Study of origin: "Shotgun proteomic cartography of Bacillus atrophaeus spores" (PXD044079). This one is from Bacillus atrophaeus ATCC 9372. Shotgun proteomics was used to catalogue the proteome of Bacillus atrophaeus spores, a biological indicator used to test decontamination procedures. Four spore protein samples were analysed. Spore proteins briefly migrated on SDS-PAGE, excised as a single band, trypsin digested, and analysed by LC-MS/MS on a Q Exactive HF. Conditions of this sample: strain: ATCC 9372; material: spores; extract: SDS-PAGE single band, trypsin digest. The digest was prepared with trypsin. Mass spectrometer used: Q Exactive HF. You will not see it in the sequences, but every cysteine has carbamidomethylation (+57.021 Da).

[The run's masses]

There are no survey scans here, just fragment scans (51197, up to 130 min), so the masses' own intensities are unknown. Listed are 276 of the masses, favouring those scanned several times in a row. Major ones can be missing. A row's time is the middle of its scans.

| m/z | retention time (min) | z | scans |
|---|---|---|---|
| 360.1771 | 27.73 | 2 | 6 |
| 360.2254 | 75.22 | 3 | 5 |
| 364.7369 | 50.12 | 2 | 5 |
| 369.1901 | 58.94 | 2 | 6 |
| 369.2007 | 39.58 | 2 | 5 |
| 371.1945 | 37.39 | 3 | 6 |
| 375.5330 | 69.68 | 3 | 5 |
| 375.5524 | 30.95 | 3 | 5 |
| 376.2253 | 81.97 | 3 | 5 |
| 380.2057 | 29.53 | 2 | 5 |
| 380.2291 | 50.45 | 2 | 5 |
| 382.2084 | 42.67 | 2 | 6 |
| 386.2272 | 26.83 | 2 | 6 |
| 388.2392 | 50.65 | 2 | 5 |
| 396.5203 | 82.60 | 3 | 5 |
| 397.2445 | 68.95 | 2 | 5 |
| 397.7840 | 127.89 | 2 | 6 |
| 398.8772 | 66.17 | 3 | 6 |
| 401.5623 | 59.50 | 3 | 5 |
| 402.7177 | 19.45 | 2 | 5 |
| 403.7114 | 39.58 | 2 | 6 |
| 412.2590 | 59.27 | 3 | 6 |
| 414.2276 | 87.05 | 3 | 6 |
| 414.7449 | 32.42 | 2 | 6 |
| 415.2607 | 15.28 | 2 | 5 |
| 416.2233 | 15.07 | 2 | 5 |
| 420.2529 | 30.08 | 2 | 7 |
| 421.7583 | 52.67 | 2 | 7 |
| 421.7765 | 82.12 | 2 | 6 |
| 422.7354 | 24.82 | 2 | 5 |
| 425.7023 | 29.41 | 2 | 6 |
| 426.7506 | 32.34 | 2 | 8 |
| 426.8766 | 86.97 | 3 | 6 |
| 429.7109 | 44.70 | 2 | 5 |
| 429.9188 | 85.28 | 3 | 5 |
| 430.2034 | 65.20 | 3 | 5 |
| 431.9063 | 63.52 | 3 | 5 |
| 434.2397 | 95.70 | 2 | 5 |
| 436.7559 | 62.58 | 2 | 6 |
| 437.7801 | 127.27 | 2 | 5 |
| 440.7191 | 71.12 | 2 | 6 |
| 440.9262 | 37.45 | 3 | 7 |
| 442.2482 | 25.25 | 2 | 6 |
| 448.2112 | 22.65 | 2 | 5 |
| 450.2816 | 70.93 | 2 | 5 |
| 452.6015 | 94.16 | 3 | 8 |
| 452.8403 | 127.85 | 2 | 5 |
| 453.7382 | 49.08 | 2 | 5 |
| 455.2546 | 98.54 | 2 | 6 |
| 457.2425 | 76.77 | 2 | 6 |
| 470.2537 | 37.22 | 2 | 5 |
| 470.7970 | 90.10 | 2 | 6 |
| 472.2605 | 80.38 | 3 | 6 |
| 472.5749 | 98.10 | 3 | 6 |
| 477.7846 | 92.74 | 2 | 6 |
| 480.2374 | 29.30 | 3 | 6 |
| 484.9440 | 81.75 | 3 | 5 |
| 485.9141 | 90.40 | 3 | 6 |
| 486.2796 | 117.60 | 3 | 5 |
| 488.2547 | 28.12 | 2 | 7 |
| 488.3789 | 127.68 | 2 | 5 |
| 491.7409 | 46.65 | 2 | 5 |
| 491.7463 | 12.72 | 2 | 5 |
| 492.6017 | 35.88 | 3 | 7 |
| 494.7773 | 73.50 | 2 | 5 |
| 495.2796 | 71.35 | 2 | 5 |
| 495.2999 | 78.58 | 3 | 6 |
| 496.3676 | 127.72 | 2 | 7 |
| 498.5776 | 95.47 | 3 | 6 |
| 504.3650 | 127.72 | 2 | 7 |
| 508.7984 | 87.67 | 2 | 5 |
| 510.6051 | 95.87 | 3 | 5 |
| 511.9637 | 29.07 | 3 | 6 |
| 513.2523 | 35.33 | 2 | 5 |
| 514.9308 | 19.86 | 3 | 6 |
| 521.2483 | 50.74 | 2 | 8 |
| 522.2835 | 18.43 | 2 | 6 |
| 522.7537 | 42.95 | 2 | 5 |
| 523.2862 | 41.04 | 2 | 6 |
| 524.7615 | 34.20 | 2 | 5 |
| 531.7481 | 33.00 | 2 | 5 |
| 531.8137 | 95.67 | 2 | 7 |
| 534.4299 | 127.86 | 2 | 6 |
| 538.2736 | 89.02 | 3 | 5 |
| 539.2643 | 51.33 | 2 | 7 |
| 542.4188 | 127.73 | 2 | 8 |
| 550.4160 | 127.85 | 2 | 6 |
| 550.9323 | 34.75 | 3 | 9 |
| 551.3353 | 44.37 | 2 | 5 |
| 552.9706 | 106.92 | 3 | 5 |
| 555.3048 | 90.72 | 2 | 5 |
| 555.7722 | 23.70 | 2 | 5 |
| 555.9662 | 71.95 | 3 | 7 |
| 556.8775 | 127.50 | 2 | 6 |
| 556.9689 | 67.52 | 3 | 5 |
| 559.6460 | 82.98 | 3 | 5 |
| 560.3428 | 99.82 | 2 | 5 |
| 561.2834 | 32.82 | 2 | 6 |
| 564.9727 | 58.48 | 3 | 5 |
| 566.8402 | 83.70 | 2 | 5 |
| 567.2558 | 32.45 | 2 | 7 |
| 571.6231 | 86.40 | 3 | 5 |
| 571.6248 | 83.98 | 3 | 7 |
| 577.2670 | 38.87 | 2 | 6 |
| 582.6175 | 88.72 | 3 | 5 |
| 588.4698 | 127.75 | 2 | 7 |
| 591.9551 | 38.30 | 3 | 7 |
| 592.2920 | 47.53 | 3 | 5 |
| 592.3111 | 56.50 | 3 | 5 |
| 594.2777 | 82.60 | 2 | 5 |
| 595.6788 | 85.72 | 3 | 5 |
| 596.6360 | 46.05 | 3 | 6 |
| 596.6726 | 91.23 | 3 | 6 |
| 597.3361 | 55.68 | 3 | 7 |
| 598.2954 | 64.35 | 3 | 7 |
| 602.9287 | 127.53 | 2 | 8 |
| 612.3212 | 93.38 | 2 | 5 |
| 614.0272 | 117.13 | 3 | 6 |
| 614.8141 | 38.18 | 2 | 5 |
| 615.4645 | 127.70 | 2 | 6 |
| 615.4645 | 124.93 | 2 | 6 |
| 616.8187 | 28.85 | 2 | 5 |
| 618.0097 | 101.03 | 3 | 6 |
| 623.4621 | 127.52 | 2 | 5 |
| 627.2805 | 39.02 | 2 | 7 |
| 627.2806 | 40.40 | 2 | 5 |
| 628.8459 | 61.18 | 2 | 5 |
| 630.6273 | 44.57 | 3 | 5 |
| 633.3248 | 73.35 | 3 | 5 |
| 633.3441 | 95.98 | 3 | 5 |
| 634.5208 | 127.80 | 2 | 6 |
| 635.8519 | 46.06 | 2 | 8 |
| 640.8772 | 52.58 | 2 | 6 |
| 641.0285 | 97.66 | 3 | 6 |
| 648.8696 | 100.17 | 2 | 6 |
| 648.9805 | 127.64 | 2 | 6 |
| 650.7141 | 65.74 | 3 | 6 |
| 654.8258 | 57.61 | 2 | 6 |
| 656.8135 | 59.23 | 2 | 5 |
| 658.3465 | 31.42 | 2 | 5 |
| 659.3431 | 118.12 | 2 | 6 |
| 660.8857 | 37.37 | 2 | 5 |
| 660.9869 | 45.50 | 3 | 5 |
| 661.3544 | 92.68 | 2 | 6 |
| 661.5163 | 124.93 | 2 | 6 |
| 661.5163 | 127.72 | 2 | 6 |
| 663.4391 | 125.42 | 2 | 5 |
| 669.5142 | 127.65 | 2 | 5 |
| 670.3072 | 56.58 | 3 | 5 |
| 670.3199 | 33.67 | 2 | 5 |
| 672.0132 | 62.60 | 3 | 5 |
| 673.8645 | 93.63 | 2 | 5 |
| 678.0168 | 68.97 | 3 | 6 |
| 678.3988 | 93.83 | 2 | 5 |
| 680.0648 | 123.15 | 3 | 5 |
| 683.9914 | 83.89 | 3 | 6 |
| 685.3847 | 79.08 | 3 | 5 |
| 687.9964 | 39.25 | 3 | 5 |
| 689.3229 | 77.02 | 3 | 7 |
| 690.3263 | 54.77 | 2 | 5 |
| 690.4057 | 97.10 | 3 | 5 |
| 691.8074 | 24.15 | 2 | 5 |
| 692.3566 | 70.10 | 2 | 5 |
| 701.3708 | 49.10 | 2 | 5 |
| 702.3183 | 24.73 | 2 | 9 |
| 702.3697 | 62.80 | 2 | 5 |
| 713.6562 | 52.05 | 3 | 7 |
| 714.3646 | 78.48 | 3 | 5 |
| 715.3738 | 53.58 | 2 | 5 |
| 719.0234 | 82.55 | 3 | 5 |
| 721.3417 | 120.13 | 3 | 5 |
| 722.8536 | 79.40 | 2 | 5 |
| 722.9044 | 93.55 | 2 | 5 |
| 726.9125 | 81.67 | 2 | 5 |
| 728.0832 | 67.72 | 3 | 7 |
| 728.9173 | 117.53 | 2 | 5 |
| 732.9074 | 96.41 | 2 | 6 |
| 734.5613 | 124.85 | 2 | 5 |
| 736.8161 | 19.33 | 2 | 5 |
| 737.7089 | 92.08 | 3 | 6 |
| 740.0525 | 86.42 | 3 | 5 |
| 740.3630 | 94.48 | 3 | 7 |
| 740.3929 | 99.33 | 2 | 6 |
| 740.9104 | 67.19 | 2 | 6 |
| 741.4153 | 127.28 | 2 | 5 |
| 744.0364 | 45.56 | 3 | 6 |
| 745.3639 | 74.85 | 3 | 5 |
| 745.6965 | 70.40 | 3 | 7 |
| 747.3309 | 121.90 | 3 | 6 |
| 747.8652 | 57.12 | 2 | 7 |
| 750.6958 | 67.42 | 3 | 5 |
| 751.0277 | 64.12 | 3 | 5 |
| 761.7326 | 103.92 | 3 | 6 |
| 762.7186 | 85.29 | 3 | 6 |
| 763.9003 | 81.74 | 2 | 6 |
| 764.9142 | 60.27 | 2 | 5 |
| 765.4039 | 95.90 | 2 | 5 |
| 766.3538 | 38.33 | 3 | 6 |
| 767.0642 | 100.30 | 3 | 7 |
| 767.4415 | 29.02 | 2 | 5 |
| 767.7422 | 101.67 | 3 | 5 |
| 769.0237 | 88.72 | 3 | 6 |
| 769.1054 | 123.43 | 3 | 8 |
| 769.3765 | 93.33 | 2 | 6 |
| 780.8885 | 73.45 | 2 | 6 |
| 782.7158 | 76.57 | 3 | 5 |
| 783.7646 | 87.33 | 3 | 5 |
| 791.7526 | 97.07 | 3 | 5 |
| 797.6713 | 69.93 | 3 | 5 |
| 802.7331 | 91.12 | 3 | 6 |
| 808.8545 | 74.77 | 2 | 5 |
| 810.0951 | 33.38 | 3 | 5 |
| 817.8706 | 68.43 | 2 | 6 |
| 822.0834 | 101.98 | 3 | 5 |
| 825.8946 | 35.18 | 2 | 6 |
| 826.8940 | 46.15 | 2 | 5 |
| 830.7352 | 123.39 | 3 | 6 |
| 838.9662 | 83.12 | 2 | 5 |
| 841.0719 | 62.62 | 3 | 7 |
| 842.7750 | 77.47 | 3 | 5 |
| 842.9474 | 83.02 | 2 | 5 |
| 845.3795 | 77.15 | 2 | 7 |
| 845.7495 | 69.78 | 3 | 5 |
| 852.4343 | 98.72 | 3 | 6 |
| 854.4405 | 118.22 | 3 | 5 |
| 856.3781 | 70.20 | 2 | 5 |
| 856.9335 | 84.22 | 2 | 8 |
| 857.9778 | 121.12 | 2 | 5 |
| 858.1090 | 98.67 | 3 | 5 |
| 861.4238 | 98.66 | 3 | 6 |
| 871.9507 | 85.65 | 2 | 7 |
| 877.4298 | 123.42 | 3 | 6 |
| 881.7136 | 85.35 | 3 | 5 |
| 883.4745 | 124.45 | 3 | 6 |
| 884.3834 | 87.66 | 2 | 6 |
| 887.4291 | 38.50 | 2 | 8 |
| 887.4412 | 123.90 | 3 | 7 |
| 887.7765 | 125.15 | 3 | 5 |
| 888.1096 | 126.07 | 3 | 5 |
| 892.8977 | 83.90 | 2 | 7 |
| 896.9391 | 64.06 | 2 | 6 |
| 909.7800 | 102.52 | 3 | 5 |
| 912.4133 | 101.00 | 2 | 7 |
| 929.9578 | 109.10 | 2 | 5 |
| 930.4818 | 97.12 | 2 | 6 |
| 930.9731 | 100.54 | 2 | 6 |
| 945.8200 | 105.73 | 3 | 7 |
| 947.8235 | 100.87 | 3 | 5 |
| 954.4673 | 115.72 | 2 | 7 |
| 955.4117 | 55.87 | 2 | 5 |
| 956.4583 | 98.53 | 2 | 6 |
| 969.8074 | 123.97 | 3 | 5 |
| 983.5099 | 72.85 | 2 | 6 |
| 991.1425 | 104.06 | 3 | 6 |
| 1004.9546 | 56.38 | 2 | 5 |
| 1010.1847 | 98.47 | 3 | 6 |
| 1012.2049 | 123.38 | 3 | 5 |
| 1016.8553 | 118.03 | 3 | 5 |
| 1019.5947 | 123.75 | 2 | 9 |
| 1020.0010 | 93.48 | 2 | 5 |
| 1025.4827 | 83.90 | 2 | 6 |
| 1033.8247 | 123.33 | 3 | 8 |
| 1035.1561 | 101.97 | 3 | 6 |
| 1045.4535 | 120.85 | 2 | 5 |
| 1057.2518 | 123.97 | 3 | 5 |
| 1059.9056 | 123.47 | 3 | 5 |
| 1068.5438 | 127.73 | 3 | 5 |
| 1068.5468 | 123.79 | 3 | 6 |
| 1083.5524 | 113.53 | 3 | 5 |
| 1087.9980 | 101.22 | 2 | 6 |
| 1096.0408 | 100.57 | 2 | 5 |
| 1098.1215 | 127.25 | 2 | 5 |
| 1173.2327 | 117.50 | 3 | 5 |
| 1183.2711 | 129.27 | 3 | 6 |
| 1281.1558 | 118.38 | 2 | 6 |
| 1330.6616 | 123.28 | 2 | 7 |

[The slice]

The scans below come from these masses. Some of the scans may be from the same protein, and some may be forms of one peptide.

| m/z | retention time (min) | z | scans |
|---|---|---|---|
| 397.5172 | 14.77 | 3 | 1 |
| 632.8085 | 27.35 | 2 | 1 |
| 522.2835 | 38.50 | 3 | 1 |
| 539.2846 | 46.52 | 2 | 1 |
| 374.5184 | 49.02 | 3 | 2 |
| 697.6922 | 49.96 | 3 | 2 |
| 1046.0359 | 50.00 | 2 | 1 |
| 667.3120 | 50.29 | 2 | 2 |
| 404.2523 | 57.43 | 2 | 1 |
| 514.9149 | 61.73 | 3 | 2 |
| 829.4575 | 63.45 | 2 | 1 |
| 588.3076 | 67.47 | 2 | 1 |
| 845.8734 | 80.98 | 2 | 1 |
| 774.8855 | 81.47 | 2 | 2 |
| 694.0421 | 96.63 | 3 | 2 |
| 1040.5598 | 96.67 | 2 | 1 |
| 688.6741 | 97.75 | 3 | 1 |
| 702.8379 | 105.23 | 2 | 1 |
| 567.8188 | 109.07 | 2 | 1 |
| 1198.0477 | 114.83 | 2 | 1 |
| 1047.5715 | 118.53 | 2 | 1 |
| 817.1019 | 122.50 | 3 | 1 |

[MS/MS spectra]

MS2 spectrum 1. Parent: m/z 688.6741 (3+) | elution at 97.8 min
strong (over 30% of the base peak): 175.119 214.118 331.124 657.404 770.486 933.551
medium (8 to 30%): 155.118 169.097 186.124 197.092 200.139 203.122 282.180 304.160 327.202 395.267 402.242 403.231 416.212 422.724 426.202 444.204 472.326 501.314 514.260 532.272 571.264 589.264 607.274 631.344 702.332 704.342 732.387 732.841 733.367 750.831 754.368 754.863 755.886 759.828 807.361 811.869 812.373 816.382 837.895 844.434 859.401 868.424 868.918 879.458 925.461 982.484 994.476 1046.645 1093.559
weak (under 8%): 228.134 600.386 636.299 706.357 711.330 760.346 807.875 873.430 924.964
Peak assignments: y(1) (175.119), y(3) (403.231), y(14) 2+ (837.895), b(5) (444.204), b(6) (607.274), y(9)-H2O (1093.559), b(5)-H2O (426.202), b(6)-H2O (589.264), a(5) (416.212)
Top hit: TGDLGYLDDEGFLYVLDR selected as M+3 (0.50)
From: 2-succinylbenzoate--CoA ligase (menE, A0ABM5M0L2), if the peptide is right

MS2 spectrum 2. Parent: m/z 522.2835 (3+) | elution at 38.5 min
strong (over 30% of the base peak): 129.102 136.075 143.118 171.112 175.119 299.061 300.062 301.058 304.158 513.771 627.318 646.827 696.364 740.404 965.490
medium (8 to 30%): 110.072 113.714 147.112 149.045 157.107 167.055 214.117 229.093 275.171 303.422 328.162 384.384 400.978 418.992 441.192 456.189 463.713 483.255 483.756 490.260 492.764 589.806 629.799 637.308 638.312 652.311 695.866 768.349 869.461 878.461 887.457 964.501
Peak assignments: none made
Top hit: unknown

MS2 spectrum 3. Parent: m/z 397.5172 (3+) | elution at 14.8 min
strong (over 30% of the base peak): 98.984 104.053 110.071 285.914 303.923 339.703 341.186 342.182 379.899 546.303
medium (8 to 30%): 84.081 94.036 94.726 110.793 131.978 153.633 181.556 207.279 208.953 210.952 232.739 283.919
Peak assignments: y(4) (546.303), y(5) 2+ (342.182), imm(K-NH3) (84.081), imm(M) (104.053), imm(H) (110.071)
Top hit: MNFDHKENR (0.90)
From: cysteine-S-conjugate beta-lyase (BATR1942_13565, A0ABN3ZDB3)

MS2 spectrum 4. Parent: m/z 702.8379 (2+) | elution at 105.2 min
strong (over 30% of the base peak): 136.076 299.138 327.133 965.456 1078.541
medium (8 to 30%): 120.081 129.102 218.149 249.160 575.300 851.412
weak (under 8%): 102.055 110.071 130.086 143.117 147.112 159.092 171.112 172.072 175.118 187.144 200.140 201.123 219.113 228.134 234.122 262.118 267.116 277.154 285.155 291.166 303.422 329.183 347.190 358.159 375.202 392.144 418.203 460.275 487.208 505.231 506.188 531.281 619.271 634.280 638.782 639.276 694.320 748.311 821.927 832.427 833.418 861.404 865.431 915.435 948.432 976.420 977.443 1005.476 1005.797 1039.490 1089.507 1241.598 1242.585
Peak assignments: y(1) (147.112), y(2) (218.149), y(3) (347.190), y(4) (460.275), y(5) (575.300), y(7) (851.412), y(8) (965.456), y(9) (1078.541), y(10) (1241.598), b(2) (327.133), y(1)-H2O (129.102), y(1)-NH3 (130.086), y(2)-H2O (200.140), y(2)-NH3 (201.123), y(3)-H2O (329.183), y(8)-NH3 (948.432), a(2) (299.138), prec-NH3 2+ (694.320), int. IN (228.134), int. NF-CO (234.122), int. YI-CO (249.160), int. NF (262.118), int. YI (277.154), int. EDL (358.159), int. INF (375.202), int. FED (392.144), int. FEDL (505.231), int. NFED (506.188), imm(E) (102.055), imm(F) (120.081), imm(Y) (136.076)
Top hit: YYINFEDLEAK (0.99)
From: cysteine-S-conjugate beta-lyase (BATR1942_13565, A0ABN3ZDB3)

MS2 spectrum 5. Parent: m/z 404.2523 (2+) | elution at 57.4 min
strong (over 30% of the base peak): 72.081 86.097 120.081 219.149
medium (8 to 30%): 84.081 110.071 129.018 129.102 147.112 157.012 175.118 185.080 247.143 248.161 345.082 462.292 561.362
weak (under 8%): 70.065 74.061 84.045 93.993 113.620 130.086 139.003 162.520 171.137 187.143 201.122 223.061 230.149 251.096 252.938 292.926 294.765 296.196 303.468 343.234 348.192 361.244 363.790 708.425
Peak assignments: y(1) (147.112), y(2) (248.161), y(3) (361.244), y(4) (462.292), y(5) (561.362), y(6) (708.425), b(2) (247.143), y(1)-H2O (129.102), y(1)-NH3 (130.086), y(2)-H2O (230.149), y(3)-H2O (343.234), a(2) (219.149), int. VT (201.122), int. FVT (348.192), imm(V) (72.081), imm(T) (74.061), imm(K-NH3) (84.081), imm(L/I) (86.097), imm(F) (120.081)
Top hit: VFVTITK (0.99)
From: YwpF (BATR1942_16095, A0ABM5M1Q3)

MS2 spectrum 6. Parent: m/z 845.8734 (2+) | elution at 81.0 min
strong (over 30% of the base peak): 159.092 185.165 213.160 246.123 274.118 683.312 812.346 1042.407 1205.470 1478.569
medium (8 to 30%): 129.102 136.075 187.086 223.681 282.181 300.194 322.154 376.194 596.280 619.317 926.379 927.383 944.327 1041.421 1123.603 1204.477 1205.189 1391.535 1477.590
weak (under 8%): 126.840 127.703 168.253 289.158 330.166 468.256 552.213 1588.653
Peak assignments: y(2) (289.158), y(3) (376.194), y(5) (596.280), y(6) (683.312), y(7) (812.346), y(8) (926.379), y(9) (1041.421), y(10) (1204.477), y(12) (1477.590), b(2) (213.160), b(3) (300.194), b(3)-H2O (282.181), b(4)-H2O (468.256), a(2) (185.165), int. SW-CO (246.123), int. SW (274.118), imm(Y) (136.075), imm(W) (159.092), y(8) iso1 (927.383)
Top hit: VISWYDNESGYSNR selected as M+1 (0.90)
From: Glyceraldehyde-3-phosphate dehydrogenase (BATR1942_14955, A0ABM5M1G9)

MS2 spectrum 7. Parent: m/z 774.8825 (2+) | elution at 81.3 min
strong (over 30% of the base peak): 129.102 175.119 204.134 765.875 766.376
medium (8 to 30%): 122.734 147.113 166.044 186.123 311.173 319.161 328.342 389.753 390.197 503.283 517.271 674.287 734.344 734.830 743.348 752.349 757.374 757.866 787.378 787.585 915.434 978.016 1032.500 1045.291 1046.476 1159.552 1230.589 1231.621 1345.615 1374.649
Peak assignments: y(1) (147.113), y(2) (204.134), y(3) (319.161), y(4) (390.197), y(5) (503.283), b(5) (674.287), b(6) (787.378), b(7) (915.434), b(8) (1046.476), b(9) (1159.552), b(10) (1230.589), b(11) (1345.615), y(1)-H2O (129.102), y(2)-H2O (186.123), y(12)-H2O (1374.649), prec-H2O 2+ (765.875), prec-NH3 2+ (766.376)
Top hit: RECEVLQMLADGK (0.99)
From: Two-component response regulator (BATR1942_15640, A0ABM5M1N6)

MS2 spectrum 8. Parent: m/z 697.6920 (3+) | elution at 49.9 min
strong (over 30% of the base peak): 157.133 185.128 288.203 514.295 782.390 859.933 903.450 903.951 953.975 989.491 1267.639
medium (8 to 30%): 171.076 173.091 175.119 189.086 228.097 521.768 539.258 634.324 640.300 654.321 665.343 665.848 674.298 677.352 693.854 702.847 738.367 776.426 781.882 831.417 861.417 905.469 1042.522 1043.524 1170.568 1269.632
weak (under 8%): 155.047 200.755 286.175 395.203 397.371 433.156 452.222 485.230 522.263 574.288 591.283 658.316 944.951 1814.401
Peak assignments: y(1) (175.119), y(2) (288.203), y(4) (514.295), y(5) (677.352), y(6) (776.426), y(7) (905.469), y(8) (1042.522), y(8) 2+ (521.768), y(9) (1170.568), y(10) (1267.639), y(10) 2+ (634.324), y(11) 2+ (702.847), y(12) 2+ (738.367), y(13) 2+ (781.882), y(14) 2+ (831.417), y(15) 2+ (859.933), y(16) 2+ (903.450), y(17) 2+ (953.975), y(18) 2+ (989.491), b(2) (185.128), b(3) (286.175), b(13) 2+ (658.316), y(11)-H2O 2+ (693.854), y(17)-H2O 2+ (944.951), a(2) (157.133), int. TS-H2O (171.076), int. AT (173.091), int. TS (189.086), int. VSAH (395.203), int. PQHEV (591.283), y(13) 2+ iso1 (782.390), y(16) 2+ iso1 (903.951), y(8) iso1 (1043.524)
Top hit: LATSGVSAHPQHEVYPEIR (0.99)
From: Two-component response regulator (BATR1942_15640, A0ABM5M1N6)

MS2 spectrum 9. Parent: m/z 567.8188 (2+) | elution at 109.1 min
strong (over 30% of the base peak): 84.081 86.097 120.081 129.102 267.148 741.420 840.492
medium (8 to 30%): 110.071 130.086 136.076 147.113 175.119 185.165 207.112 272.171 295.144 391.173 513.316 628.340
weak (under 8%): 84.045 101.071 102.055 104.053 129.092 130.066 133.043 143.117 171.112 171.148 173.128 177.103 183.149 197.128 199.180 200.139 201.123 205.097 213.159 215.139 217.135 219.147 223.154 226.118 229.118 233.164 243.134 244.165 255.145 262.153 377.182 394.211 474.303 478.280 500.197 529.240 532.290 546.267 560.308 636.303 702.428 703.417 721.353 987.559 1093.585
Peak assignments: y(1) (175.119), y(2) (272.171), y(4) (513.316), y(5) (628.340), y(6) (741.420), y(7) (840.492), y(8) (987.559), b(2) (295.144), b(3) (394.211), y(2)-NH3 (255.145), a(2) (267.148), int. VL-CO (185.165), int. LD-CO (201.123), int. VL (213.159), int. LD (229.118), imm(Q-NH3) (84.045), imm(L/I) (86.097), imm(Q) (101.071), imm(F) (120.081)
Top hit: FFVLDQLPR (0.99)
From: 2-succinylbenzoate--CoA ligase (menE, A0ABM5M0L2)

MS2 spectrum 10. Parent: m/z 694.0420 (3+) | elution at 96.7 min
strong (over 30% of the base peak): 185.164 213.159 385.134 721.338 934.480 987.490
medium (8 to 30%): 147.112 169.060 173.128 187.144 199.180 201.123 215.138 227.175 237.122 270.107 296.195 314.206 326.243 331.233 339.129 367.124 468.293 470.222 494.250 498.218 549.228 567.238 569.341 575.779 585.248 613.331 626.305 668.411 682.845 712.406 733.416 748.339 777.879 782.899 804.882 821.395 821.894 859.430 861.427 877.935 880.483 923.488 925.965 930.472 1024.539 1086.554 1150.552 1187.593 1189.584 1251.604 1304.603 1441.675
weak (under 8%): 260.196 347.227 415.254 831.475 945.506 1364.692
Peak assignments: y(1) (147.112), y(2) (260.196), y(3) (331.233), y(4) (468.293), y(5) (569.341), y(6) (668.411), y(7) (831.475), y(8) (945.506), y(10) (1189.584), y(11) (1304.603), y(12) (1441.675), y(12) 2+ (721.338), y(13) 2+ (777.879), y(14) 2+ (821.395), y(15) 2+ (877.935), y(16) 2+ (934.480), b(2) (213.159), b(3) (326.243), y(3)-NH3 (314.206), y(16)-NH3 2+ (925.965), a(2) (185.164), int. LS-CO (173.128), int. II-CO (199.180), int. LS (201.123), int. II (227.175), y(14) 2+ iso1 (821.894)
Top hit: VIILSIHDDENYVTHALK (0.99)
From: Two-component response regulator (BATR1942_15640, A0ABM5M1N6)
Another precursor seems to contribute: EGTDLSIITYGAM(ox)VHESLK [z=3] - y(3) (347.227), y(5) (613.331), y(7) (859.430), b(9) (930.472), y(9) (987.490), b(11) (1150.552), y(11) (1251.604), y(12) (1364.692)

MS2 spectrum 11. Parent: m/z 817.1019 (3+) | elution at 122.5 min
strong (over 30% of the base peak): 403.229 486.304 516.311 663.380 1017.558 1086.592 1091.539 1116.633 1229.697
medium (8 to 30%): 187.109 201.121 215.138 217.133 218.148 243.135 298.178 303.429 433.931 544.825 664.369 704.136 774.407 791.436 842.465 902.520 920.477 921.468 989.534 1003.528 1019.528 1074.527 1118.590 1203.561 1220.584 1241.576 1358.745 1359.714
Peak assignments: none made
Top hit: no peptide assigned

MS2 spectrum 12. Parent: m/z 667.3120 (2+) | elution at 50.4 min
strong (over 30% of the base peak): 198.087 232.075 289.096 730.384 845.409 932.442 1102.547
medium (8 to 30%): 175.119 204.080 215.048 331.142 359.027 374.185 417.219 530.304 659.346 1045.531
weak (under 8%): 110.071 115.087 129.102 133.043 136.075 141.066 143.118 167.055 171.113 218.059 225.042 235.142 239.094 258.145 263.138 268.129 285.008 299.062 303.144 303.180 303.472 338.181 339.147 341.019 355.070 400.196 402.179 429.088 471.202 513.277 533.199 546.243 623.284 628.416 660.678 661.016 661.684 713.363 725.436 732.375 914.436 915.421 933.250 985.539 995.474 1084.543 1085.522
Peak assignments: y(1) (175.119), y(2) (303.180), y(3) (417.219), y(4) (530.304), y(5) (659.346), y(6) (730.384), y(7) (845.409), y(8) (932.442), y(9) (1045.531), y(10) (1102.547), b(2) (232.075), b(3) (289.096), b(4) (402.179), y(3)-NH3 (400.196), y(4)-NH3 (513.277), y(6)-NH3 (713.363), y(8)-H2O (914.436), y(8)-NH3 (915.421), y(10)-H2O (1084.543), y(10)-NH3 (1085.522), y(11)-NH3 2+ (623.284), b(5)-H2O (471.202), a(2) (204.080), a(4) (374.185), int. GL-CO (143.118), int. GL (171.113), int. CG (218.059), int. GLS (258.145), int. CGL (331.142), imm(C(cam)) (133.043)
Top hit: ACGLSDAELNQR (0.99)
From: cysteine-S-conjugate beta-lyase (BATR1942_13565, A0ABN3ZDB3)

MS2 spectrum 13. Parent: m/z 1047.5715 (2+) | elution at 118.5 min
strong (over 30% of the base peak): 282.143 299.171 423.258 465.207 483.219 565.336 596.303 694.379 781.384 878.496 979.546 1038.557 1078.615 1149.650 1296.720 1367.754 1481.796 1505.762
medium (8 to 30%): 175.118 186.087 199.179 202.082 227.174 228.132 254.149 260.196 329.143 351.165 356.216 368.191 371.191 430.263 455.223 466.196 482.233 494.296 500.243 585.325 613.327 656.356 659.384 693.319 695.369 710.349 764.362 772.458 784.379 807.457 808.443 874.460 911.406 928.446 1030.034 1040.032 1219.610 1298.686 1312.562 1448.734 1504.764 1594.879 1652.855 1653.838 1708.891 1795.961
Peak assignments: y(2) (260.196), y(3) (423.258), y(4) (494.296), y(5) (565.336), y(6) (694.379), y(7) (807.457), y(8) (878.496), y(9) (979.546), y(10) (1078.615), y(11) (1149.650), y(12) (1296.720), y(13) (1367.754), y(14) (1481.796), y(15) (1594.879), y(17) (1795.961), b(2) (186.087), b(3) (299.171), b(5) (500.243), b(6) (613.327), b(3)-NH3 (282.143), b(4)-H2O (368.191), b(5)-H2O (482.233), b(5)-NH3 (483.219), b(6)-NH3 (596.303), b(7)-NH3 (710.349), b(8)-NH3 (781.384), b(9)-NH3 (928.446), b(17)-H2O (1653.838), prec-H2O 2+ (1038.557), int. SN (202.082), int. NL (228.132)
Top hit: QGISNLNAFAVTAIEAAYLK (0.90)
From: cysteine-S-conjugate beta-lyase (BATR1942_13565, A0ABN3ZDB3)

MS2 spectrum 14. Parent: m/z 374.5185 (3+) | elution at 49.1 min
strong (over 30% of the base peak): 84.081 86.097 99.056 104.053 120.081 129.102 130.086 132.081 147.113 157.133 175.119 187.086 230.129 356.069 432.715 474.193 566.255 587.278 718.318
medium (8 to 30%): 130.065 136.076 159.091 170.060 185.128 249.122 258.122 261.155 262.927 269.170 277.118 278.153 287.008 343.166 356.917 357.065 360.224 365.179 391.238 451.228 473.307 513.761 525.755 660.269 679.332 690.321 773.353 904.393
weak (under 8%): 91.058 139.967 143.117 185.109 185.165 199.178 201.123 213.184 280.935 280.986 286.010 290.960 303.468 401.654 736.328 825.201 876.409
Peak assignments: y(1) (147.113), y(2) (278.153), y(3) (391.238), y(7) 2+ (432.715), y(8) 2+ (525.755), b(2) (258.122), y(1)-H2O (129.102), y(1)-NH3 (130.086), a(2) (230.129), int. SRDD (474.193), imm(K-NH3) (84.081), imm(L/I) (86.097), imm(M) (104.053), imm(W) (159.091)
Top hit: AWSRDDLMK (0.99)
From: cysteine-S-conjugate beta-lyase (BATR1942_13565, A0ABN3ZDB3)

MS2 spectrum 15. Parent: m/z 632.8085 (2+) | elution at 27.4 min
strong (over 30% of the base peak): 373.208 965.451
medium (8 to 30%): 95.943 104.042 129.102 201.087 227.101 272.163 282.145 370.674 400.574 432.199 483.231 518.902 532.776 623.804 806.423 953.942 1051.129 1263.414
Peak assignments: y(7) (965.451), y(7) 2+ (483.231), y(8) 2+ (532.776), b(2) (201.087), b(3)-H2O (282.145), a(3) (272.163), prec-H2O 2+ (623.804)
Top hit: EAVCTWQSKR (0.60)
From: cysteine-S-conjugate beta-lyase (BATR1942_13565, A0ABN3ZDB3), if the peptide is right

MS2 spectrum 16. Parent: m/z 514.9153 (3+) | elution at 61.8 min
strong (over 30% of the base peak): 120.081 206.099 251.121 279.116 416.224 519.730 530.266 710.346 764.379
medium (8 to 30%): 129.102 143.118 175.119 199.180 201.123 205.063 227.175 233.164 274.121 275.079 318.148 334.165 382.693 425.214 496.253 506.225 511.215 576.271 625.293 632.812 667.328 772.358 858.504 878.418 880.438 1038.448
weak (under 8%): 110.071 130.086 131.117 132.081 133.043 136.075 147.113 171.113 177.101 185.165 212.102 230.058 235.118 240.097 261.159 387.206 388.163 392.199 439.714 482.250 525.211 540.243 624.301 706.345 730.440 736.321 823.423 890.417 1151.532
Peak assignments: y(1) (175.119), y(4) (416.224), y(5) (530.266), y(6) (667.328), y(6) 2+ (334.165), y(7) (764.379), y(7) 2+ (382.693), y(8) (878.418), y(8) 2+ (439.714), y(9) (1038.448), y(9) 2+ (519.730), y(10) (1151.532), y(10) 2+ (576.271), y(11) 2+ (632.812), y(12) 2+ (706.345), b(2) (279.116), b(3) (392.199), y(9)-NH3 2+ (511.215), y(11)-NH3 2+ (624.301), a(2) (251.121), int. IL-CO (199.180), int. NP (212.102), int. IL (227.175), int. FI-CO (233.164), int. PH (235.118), int. FI (261.159), int. LC (274.121), int. CN (275.079), int. ILC (387.206), int. LCN (388.163), imm(H) (110.071), imm(F) (120.081), imm(C(cam)) (133.043)
Top hit: MFILCNPHNPSGR (0.99)
From: cysteine-S-conjugate beta-lyase (BATR1942_13565, A0ABN3ZDB3)

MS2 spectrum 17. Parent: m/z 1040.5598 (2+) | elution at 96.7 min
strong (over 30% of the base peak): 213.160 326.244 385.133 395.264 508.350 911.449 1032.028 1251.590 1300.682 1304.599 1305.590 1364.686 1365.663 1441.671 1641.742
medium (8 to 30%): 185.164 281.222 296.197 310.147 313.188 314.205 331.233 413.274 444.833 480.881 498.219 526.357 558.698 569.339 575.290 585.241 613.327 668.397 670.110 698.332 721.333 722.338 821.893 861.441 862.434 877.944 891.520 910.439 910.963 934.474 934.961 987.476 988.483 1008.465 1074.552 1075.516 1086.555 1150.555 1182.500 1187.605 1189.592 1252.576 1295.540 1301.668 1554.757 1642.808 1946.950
Peak assignments: y(3) (331.233), y(5) (569.339), y(6) (668.397), y(9) (1074.552), y(10) (1189.592), y(11) (1304.599), y(12) (1441.671), y(12) 2+ (721.333), y(13) (1554.757), y(15) 2+ (877.944), y(16) 2+ (934.474), b(2) (213.160), b(3) (326.244), b(5) (526.357), b(8) (891.520), b(16) 2+ (910.963), y(3)-NH3 (314.205), b(5)-H2O (508.350), b(12)-NH3 2+ (698.332), a(2) (185.164), prec-NH3 2+ (1032.028)
Top hit: VIILSIHDDENYVTHALK (0.50) / VIISLIHDDENYVTHALK (0.50)
The order of two neighbouring residues is in doubt.
From: Two-component response regulator (BATR1942_15640, A0ABM5M1N6), if the peptide is right

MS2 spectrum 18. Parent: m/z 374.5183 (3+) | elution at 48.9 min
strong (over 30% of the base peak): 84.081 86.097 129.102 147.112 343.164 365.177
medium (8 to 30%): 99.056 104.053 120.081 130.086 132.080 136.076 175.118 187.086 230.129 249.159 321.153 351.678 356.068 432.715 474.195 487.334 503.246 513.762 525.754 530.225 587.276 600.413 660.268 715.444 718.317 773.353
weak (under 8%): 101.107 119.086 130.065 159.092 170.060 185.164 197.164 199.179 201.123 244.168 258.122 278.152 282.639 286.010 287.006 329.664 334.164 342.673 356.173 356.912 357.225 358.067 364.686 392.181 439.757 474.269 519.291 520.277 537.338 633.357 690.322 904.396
Same precursor as scan 14 and at about the same time. Recurring here: that scan's b(2), y(1), y(2), y(7) 2+ and y(8) 2+.
Peak assignments: y(1) (147.112), y(2) (278.152), y(7) 2+ (432.715), y(8) 2+ (525.754), b(2) (258.122), y(1)-H2O (129.102), y(1)-NH3 (130.086), a(2) (230.129), int. SRDD (474.195), imm(K-NH3) (84.081), imm(L/I) (86.097), imm(K) (101.107), imm(M) (104.053), imm(W) (159.092)
Top hit: AWSRDDLMK (0.98)
From: cysteine-S-conjugate beta-lyase (BATR1942_13565, A0ABN3ZDB3)
Another precursor seems to contribute: KLYDLIAKR [z=3] - y(1) (175.118), y(4) (487.334), b(4) (520.277), y(5) (600.413), b(5) (633.357), y(6) (715.444)

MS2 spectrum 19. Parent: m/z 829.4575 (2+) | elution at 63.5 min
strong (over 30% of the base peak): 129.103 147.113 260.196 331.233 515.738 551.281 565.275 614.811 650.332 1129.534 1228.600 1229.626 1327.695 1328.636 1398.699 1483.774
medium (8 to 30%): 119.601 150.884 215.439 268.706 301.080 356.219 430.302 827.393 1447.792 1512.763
Peak assignments: y(1) (147.113), y(2) (260.196), y(3) (331.233), y(4) (430.302), b(9) 2+ (515.738), b(10) (1129.534), b(10) 2+ (565.275), b(11) (1228.600), b(11) 2+ (614.811), b(12) (1327.695), b(13) (1398.699), y(1)-H2O (129.103)
Top hit: MNVNDRTQAVVVAIK (0.90)
From: Two-component response regulator (BATR1942_15640, A0ABM5M1N6)

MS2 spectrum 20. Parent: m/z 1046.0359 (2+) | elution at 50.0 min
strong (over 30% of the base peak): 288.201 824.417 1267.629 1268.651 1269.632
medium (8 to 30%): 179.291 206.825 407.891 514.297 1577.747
Same neutral mass as scan 8, at another charge and at about the same time. The peaks in common include scan 8's y(2), y(4) and y(10).
Peak assignments: y(2) (288.201), y(4) (514.297), y(10) (1267.629), b(9) (824.417), b(15) (1577.747)
Top hit: LATSGVSAHPQHEVYPEIR (0.60)
From: Two-component response regulator (BATR1942_15640, A0ABM5M1N6), if the peptide is right

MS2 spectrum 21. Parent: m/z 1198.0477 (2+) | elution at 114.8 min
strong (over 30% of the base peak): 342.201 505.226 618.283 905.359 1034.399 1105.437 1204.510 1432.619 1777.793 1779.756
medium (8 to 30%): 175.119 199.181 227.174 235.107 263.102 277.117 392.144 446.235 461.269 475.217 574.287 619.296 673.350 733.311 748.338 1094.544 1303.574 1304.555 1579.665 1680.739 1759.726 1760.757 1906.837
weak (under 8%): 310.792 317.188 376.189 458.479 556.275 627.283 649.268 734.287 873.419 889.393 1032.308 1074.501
Peak assignments: y(1) (175.119), y(4) (446.235), y(6) (618.283), y(7) (733.311), y(9) (905.359), y(10) (1034.399), y(11) (1105.437), y(12) (1204.510), y(13) (1303.574), y(14) (1432.619), y(16) (1680.739), y(17) 2+ (889.393), y(18) (1906.837), b(2) (227.174), b(3) (342.201), y(17)-NH3 (1760.757), b(9)-H2O (1074.501), a(2) (199.181), int. DF-CO (235.107), int. DF (263.102), int. FE (277.117), int. LDF (376.189), int. DFE (392.144), int. FEPT (475.217), int. LDFE (505.226), int. PTFEV (574.287), int. PTFEVV (673.350)
Top hit: ILDFEPTFEVVAEGDDGDEAAR (0.99)
From: Two-component response regulator (BATR1942_15640, A0ABM5M1N6)

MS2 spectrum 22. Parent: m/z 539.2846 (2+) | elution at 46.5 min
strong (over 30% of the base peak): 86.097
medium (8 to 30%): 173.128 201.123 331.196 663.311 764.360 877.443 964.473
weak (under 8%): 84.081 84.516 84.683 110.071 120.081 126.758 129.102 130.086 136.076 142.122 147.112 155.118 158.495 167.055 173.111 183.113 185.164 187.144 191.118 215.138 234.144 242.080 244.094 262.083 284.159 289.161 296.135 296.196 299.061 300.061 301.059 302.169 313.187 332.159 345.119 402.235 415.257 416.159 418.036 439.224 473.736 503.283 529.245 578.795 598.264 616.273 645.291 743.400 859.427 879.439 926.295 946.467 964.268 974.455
Peak assignments: y(1) (147.112), y(2) (234.144), y(3) (331.196), y(4) (402.235), y(5) (503.283), y(6) (663.311), y(6) 2+ (332.159), y(7) (764.360), y(8) (877.443), y(8) 2+ (439.224), y(9) (964.473), b(2) (201.123), b(4) (415.257), y(1)-H2O (129.102), y(1)-NH3 (130.086), y(3)-H2O (313.187), y(8)-H2O (859.427), y(9)-H2O (946.467), y(9)-H2O 2+ (473.736), b(2)-H2O (183.113), b(3)-H2O (296.196), a(2) (173.128), int. LT-CO (187.144), int. LT (215.138), int. TC (262.083), int. SLT-H2O (284.159), int. SLT (302.169), imm(K-NH3) (84.081), imm(L/I) (86.097)
Top hit: ISLTCTAPSK (0.99)
From: cysteine-S-conjugate beta-lyase (BATR1942_13565, A0ABN3ZDB3)

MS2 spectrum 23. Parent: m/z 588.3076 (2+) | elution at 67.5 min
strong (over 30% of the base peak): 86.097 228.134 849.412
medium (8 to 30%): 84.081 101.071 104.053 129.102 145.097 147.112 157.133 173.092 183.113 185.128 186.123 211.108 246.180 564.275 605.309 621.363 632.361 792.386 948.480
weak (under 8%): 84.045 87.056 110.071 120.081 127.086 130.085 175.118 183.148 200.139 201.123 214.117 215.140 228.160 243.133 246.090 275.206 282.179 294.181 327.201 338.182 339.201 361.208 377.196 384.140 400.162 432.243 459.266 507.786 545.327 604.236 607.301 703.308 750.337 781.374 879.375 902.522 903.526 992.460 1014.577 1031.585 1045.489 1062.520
Peak assignments: y(1) (147.112), y(2) (246.180), y(3) (361.208), y(4) (432.243), y(5) (545.327), y(6) (632.361), y(7) (792.386), y(8) (849.412), y(9) (948.480), y(10) (1062.520), b(2) (228.134), b(3) (327.201), y(1)-H2O (129.102), y(1)-NH3 (130.085), y(10)-NH3 (1045.489), b(2)-NH3 (211.108), a(2) (200.139), int. LA-CO (157.133), int. SL-H2O (183.113), int. LA (185.128), int. NV-CO (186.123), int. SL (201.123), int. NV (214.117), imm(K-NH3) (84.081), imm(L/I) (86.097), imm(N) (87.056)
Top hit: INVGCSLADVK (0.99)
From: cysteine-S-conjugate beta-lyase (BATR1942_13565, A0ABN3ZDB3)

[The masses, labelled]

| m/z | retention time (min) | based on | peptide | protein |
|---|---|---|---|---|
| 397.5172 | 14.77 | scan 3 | MNFDHKENR | cysteine-S-conjugate beta-lyase (A0ABN3ZDB3) |
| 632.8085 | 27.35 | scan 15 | EAVCTWQSKR (uncertain) | cysteine-S-conjugate beta-lyase (A0ABN3ZDB3), if the peptide is right |
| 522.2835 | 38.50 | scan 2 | unassigned | - |
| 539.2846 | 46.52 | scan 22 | ISLTCTAPSK | cysteine-S-conjugate beta-lyase (A0ABN3ZDB3) |
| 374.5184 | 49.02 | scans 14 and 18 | AWSRDDLMK | cysteine-S-conjugate beta-lyase (A0ABN3ZDB3) |
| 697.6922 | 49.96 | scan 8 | LATSGVSAHPQHEVYPEIR | Two-component response regulator (A0ABM5M1N6) |
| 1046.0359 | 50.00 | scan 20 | LATSGVSAHPQHEVYPEIR (uncertain) | Two-component response regulator (A0ABM5M1N6), if the peptide is right |
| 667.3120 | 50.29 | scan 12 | ACGLSDAELNQR | cysteine-S-conjugate beta-lyase (A0ABN3ZDB3) |
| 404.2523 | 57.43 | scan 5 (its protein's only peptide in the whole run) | VFVTITK | YwpF (A0ABM5M1Q3) (rests on one peptide) |
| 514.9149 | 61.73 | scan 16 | MFILCNPHNPSGR | cysteine-S-conjugate beta-lyase (A0ABN3ZDB3) |
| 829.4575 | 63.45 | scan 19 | MNVNDRTQAVVVAIK | Two-component response regulator (A0ABM5M1N6) |
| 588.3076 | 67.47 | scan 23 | INVGCSLADVK | cysteine-S-conjugate beta-lyase (A0ABN3ZDB3) |
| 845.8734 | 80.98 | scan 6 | VISWYDNESGYSNR selected as M+1 | Glyceraldehyde-3-phosphate dehydrogenase (A0ABM5M1G9) |
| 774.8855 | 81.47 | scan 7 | RECEVLQMLADGK | Two-component response regulator (A0ABM5M1N6) |
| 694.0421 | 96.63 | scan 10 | VIILSIHDDENYVTHALK | Two-component response regulator (A0ABM5M1N6) |
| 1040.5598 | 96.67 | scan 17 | VIILSIHDDENYVTHALK (only a guess) | Two-component response regulator (A0ABM5M1N6), if the peptide is right |
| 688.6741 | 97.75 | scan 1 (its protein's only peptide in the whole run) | TGDLGYLDDEGFLYVLDR selected as M+3 (uncertain) | menE, if the peptide is right (rests on one peptide) |
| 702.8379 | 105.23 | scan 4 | YYINFEDLEAK | cysteine-S-conjugate beta-lyase (A0ABN3ZDB3) |
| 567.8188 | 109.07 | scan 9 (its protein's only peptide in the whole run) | FFVLDQLPR | menE (rests on one peptide) |
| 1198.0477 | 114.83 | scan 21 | ILDFEPTFEVVAEGDDGDEAAR | Two-component response regulator (A0ABM5M1N6) |
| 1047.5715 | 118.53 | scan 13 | QGISNLNAFAVTAIEAAYLK | cysteine-S-conjugate beta-lyase (A0ABN3ZDB3) |
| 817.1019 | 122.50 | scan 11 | unassigned | - |

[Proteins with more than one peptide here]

- Scans 3, 4, 12, 13, 14, 16, 18, 22 and 23: 8 peptides of cysteine-S-conjugate beta-lyase (BATR1942_13565, A0ABN3ZDB3). These scans cover residues 1-9, 145-155, 163-184, 225-234, 264-283, 330-341 and 366-376 of its 387 residues. Scan 15 may belong here too.
- Scans 7, 8, 10, 19 and 21: 5 peptides of Two-component response regulator (BATR1942_15640, A0ABM5M1N6). These scans cover residues 22-43, 80-97, 142-160, 169-181 and 208-222 of its 229 residues. Scans 17 and 20 may belong here too.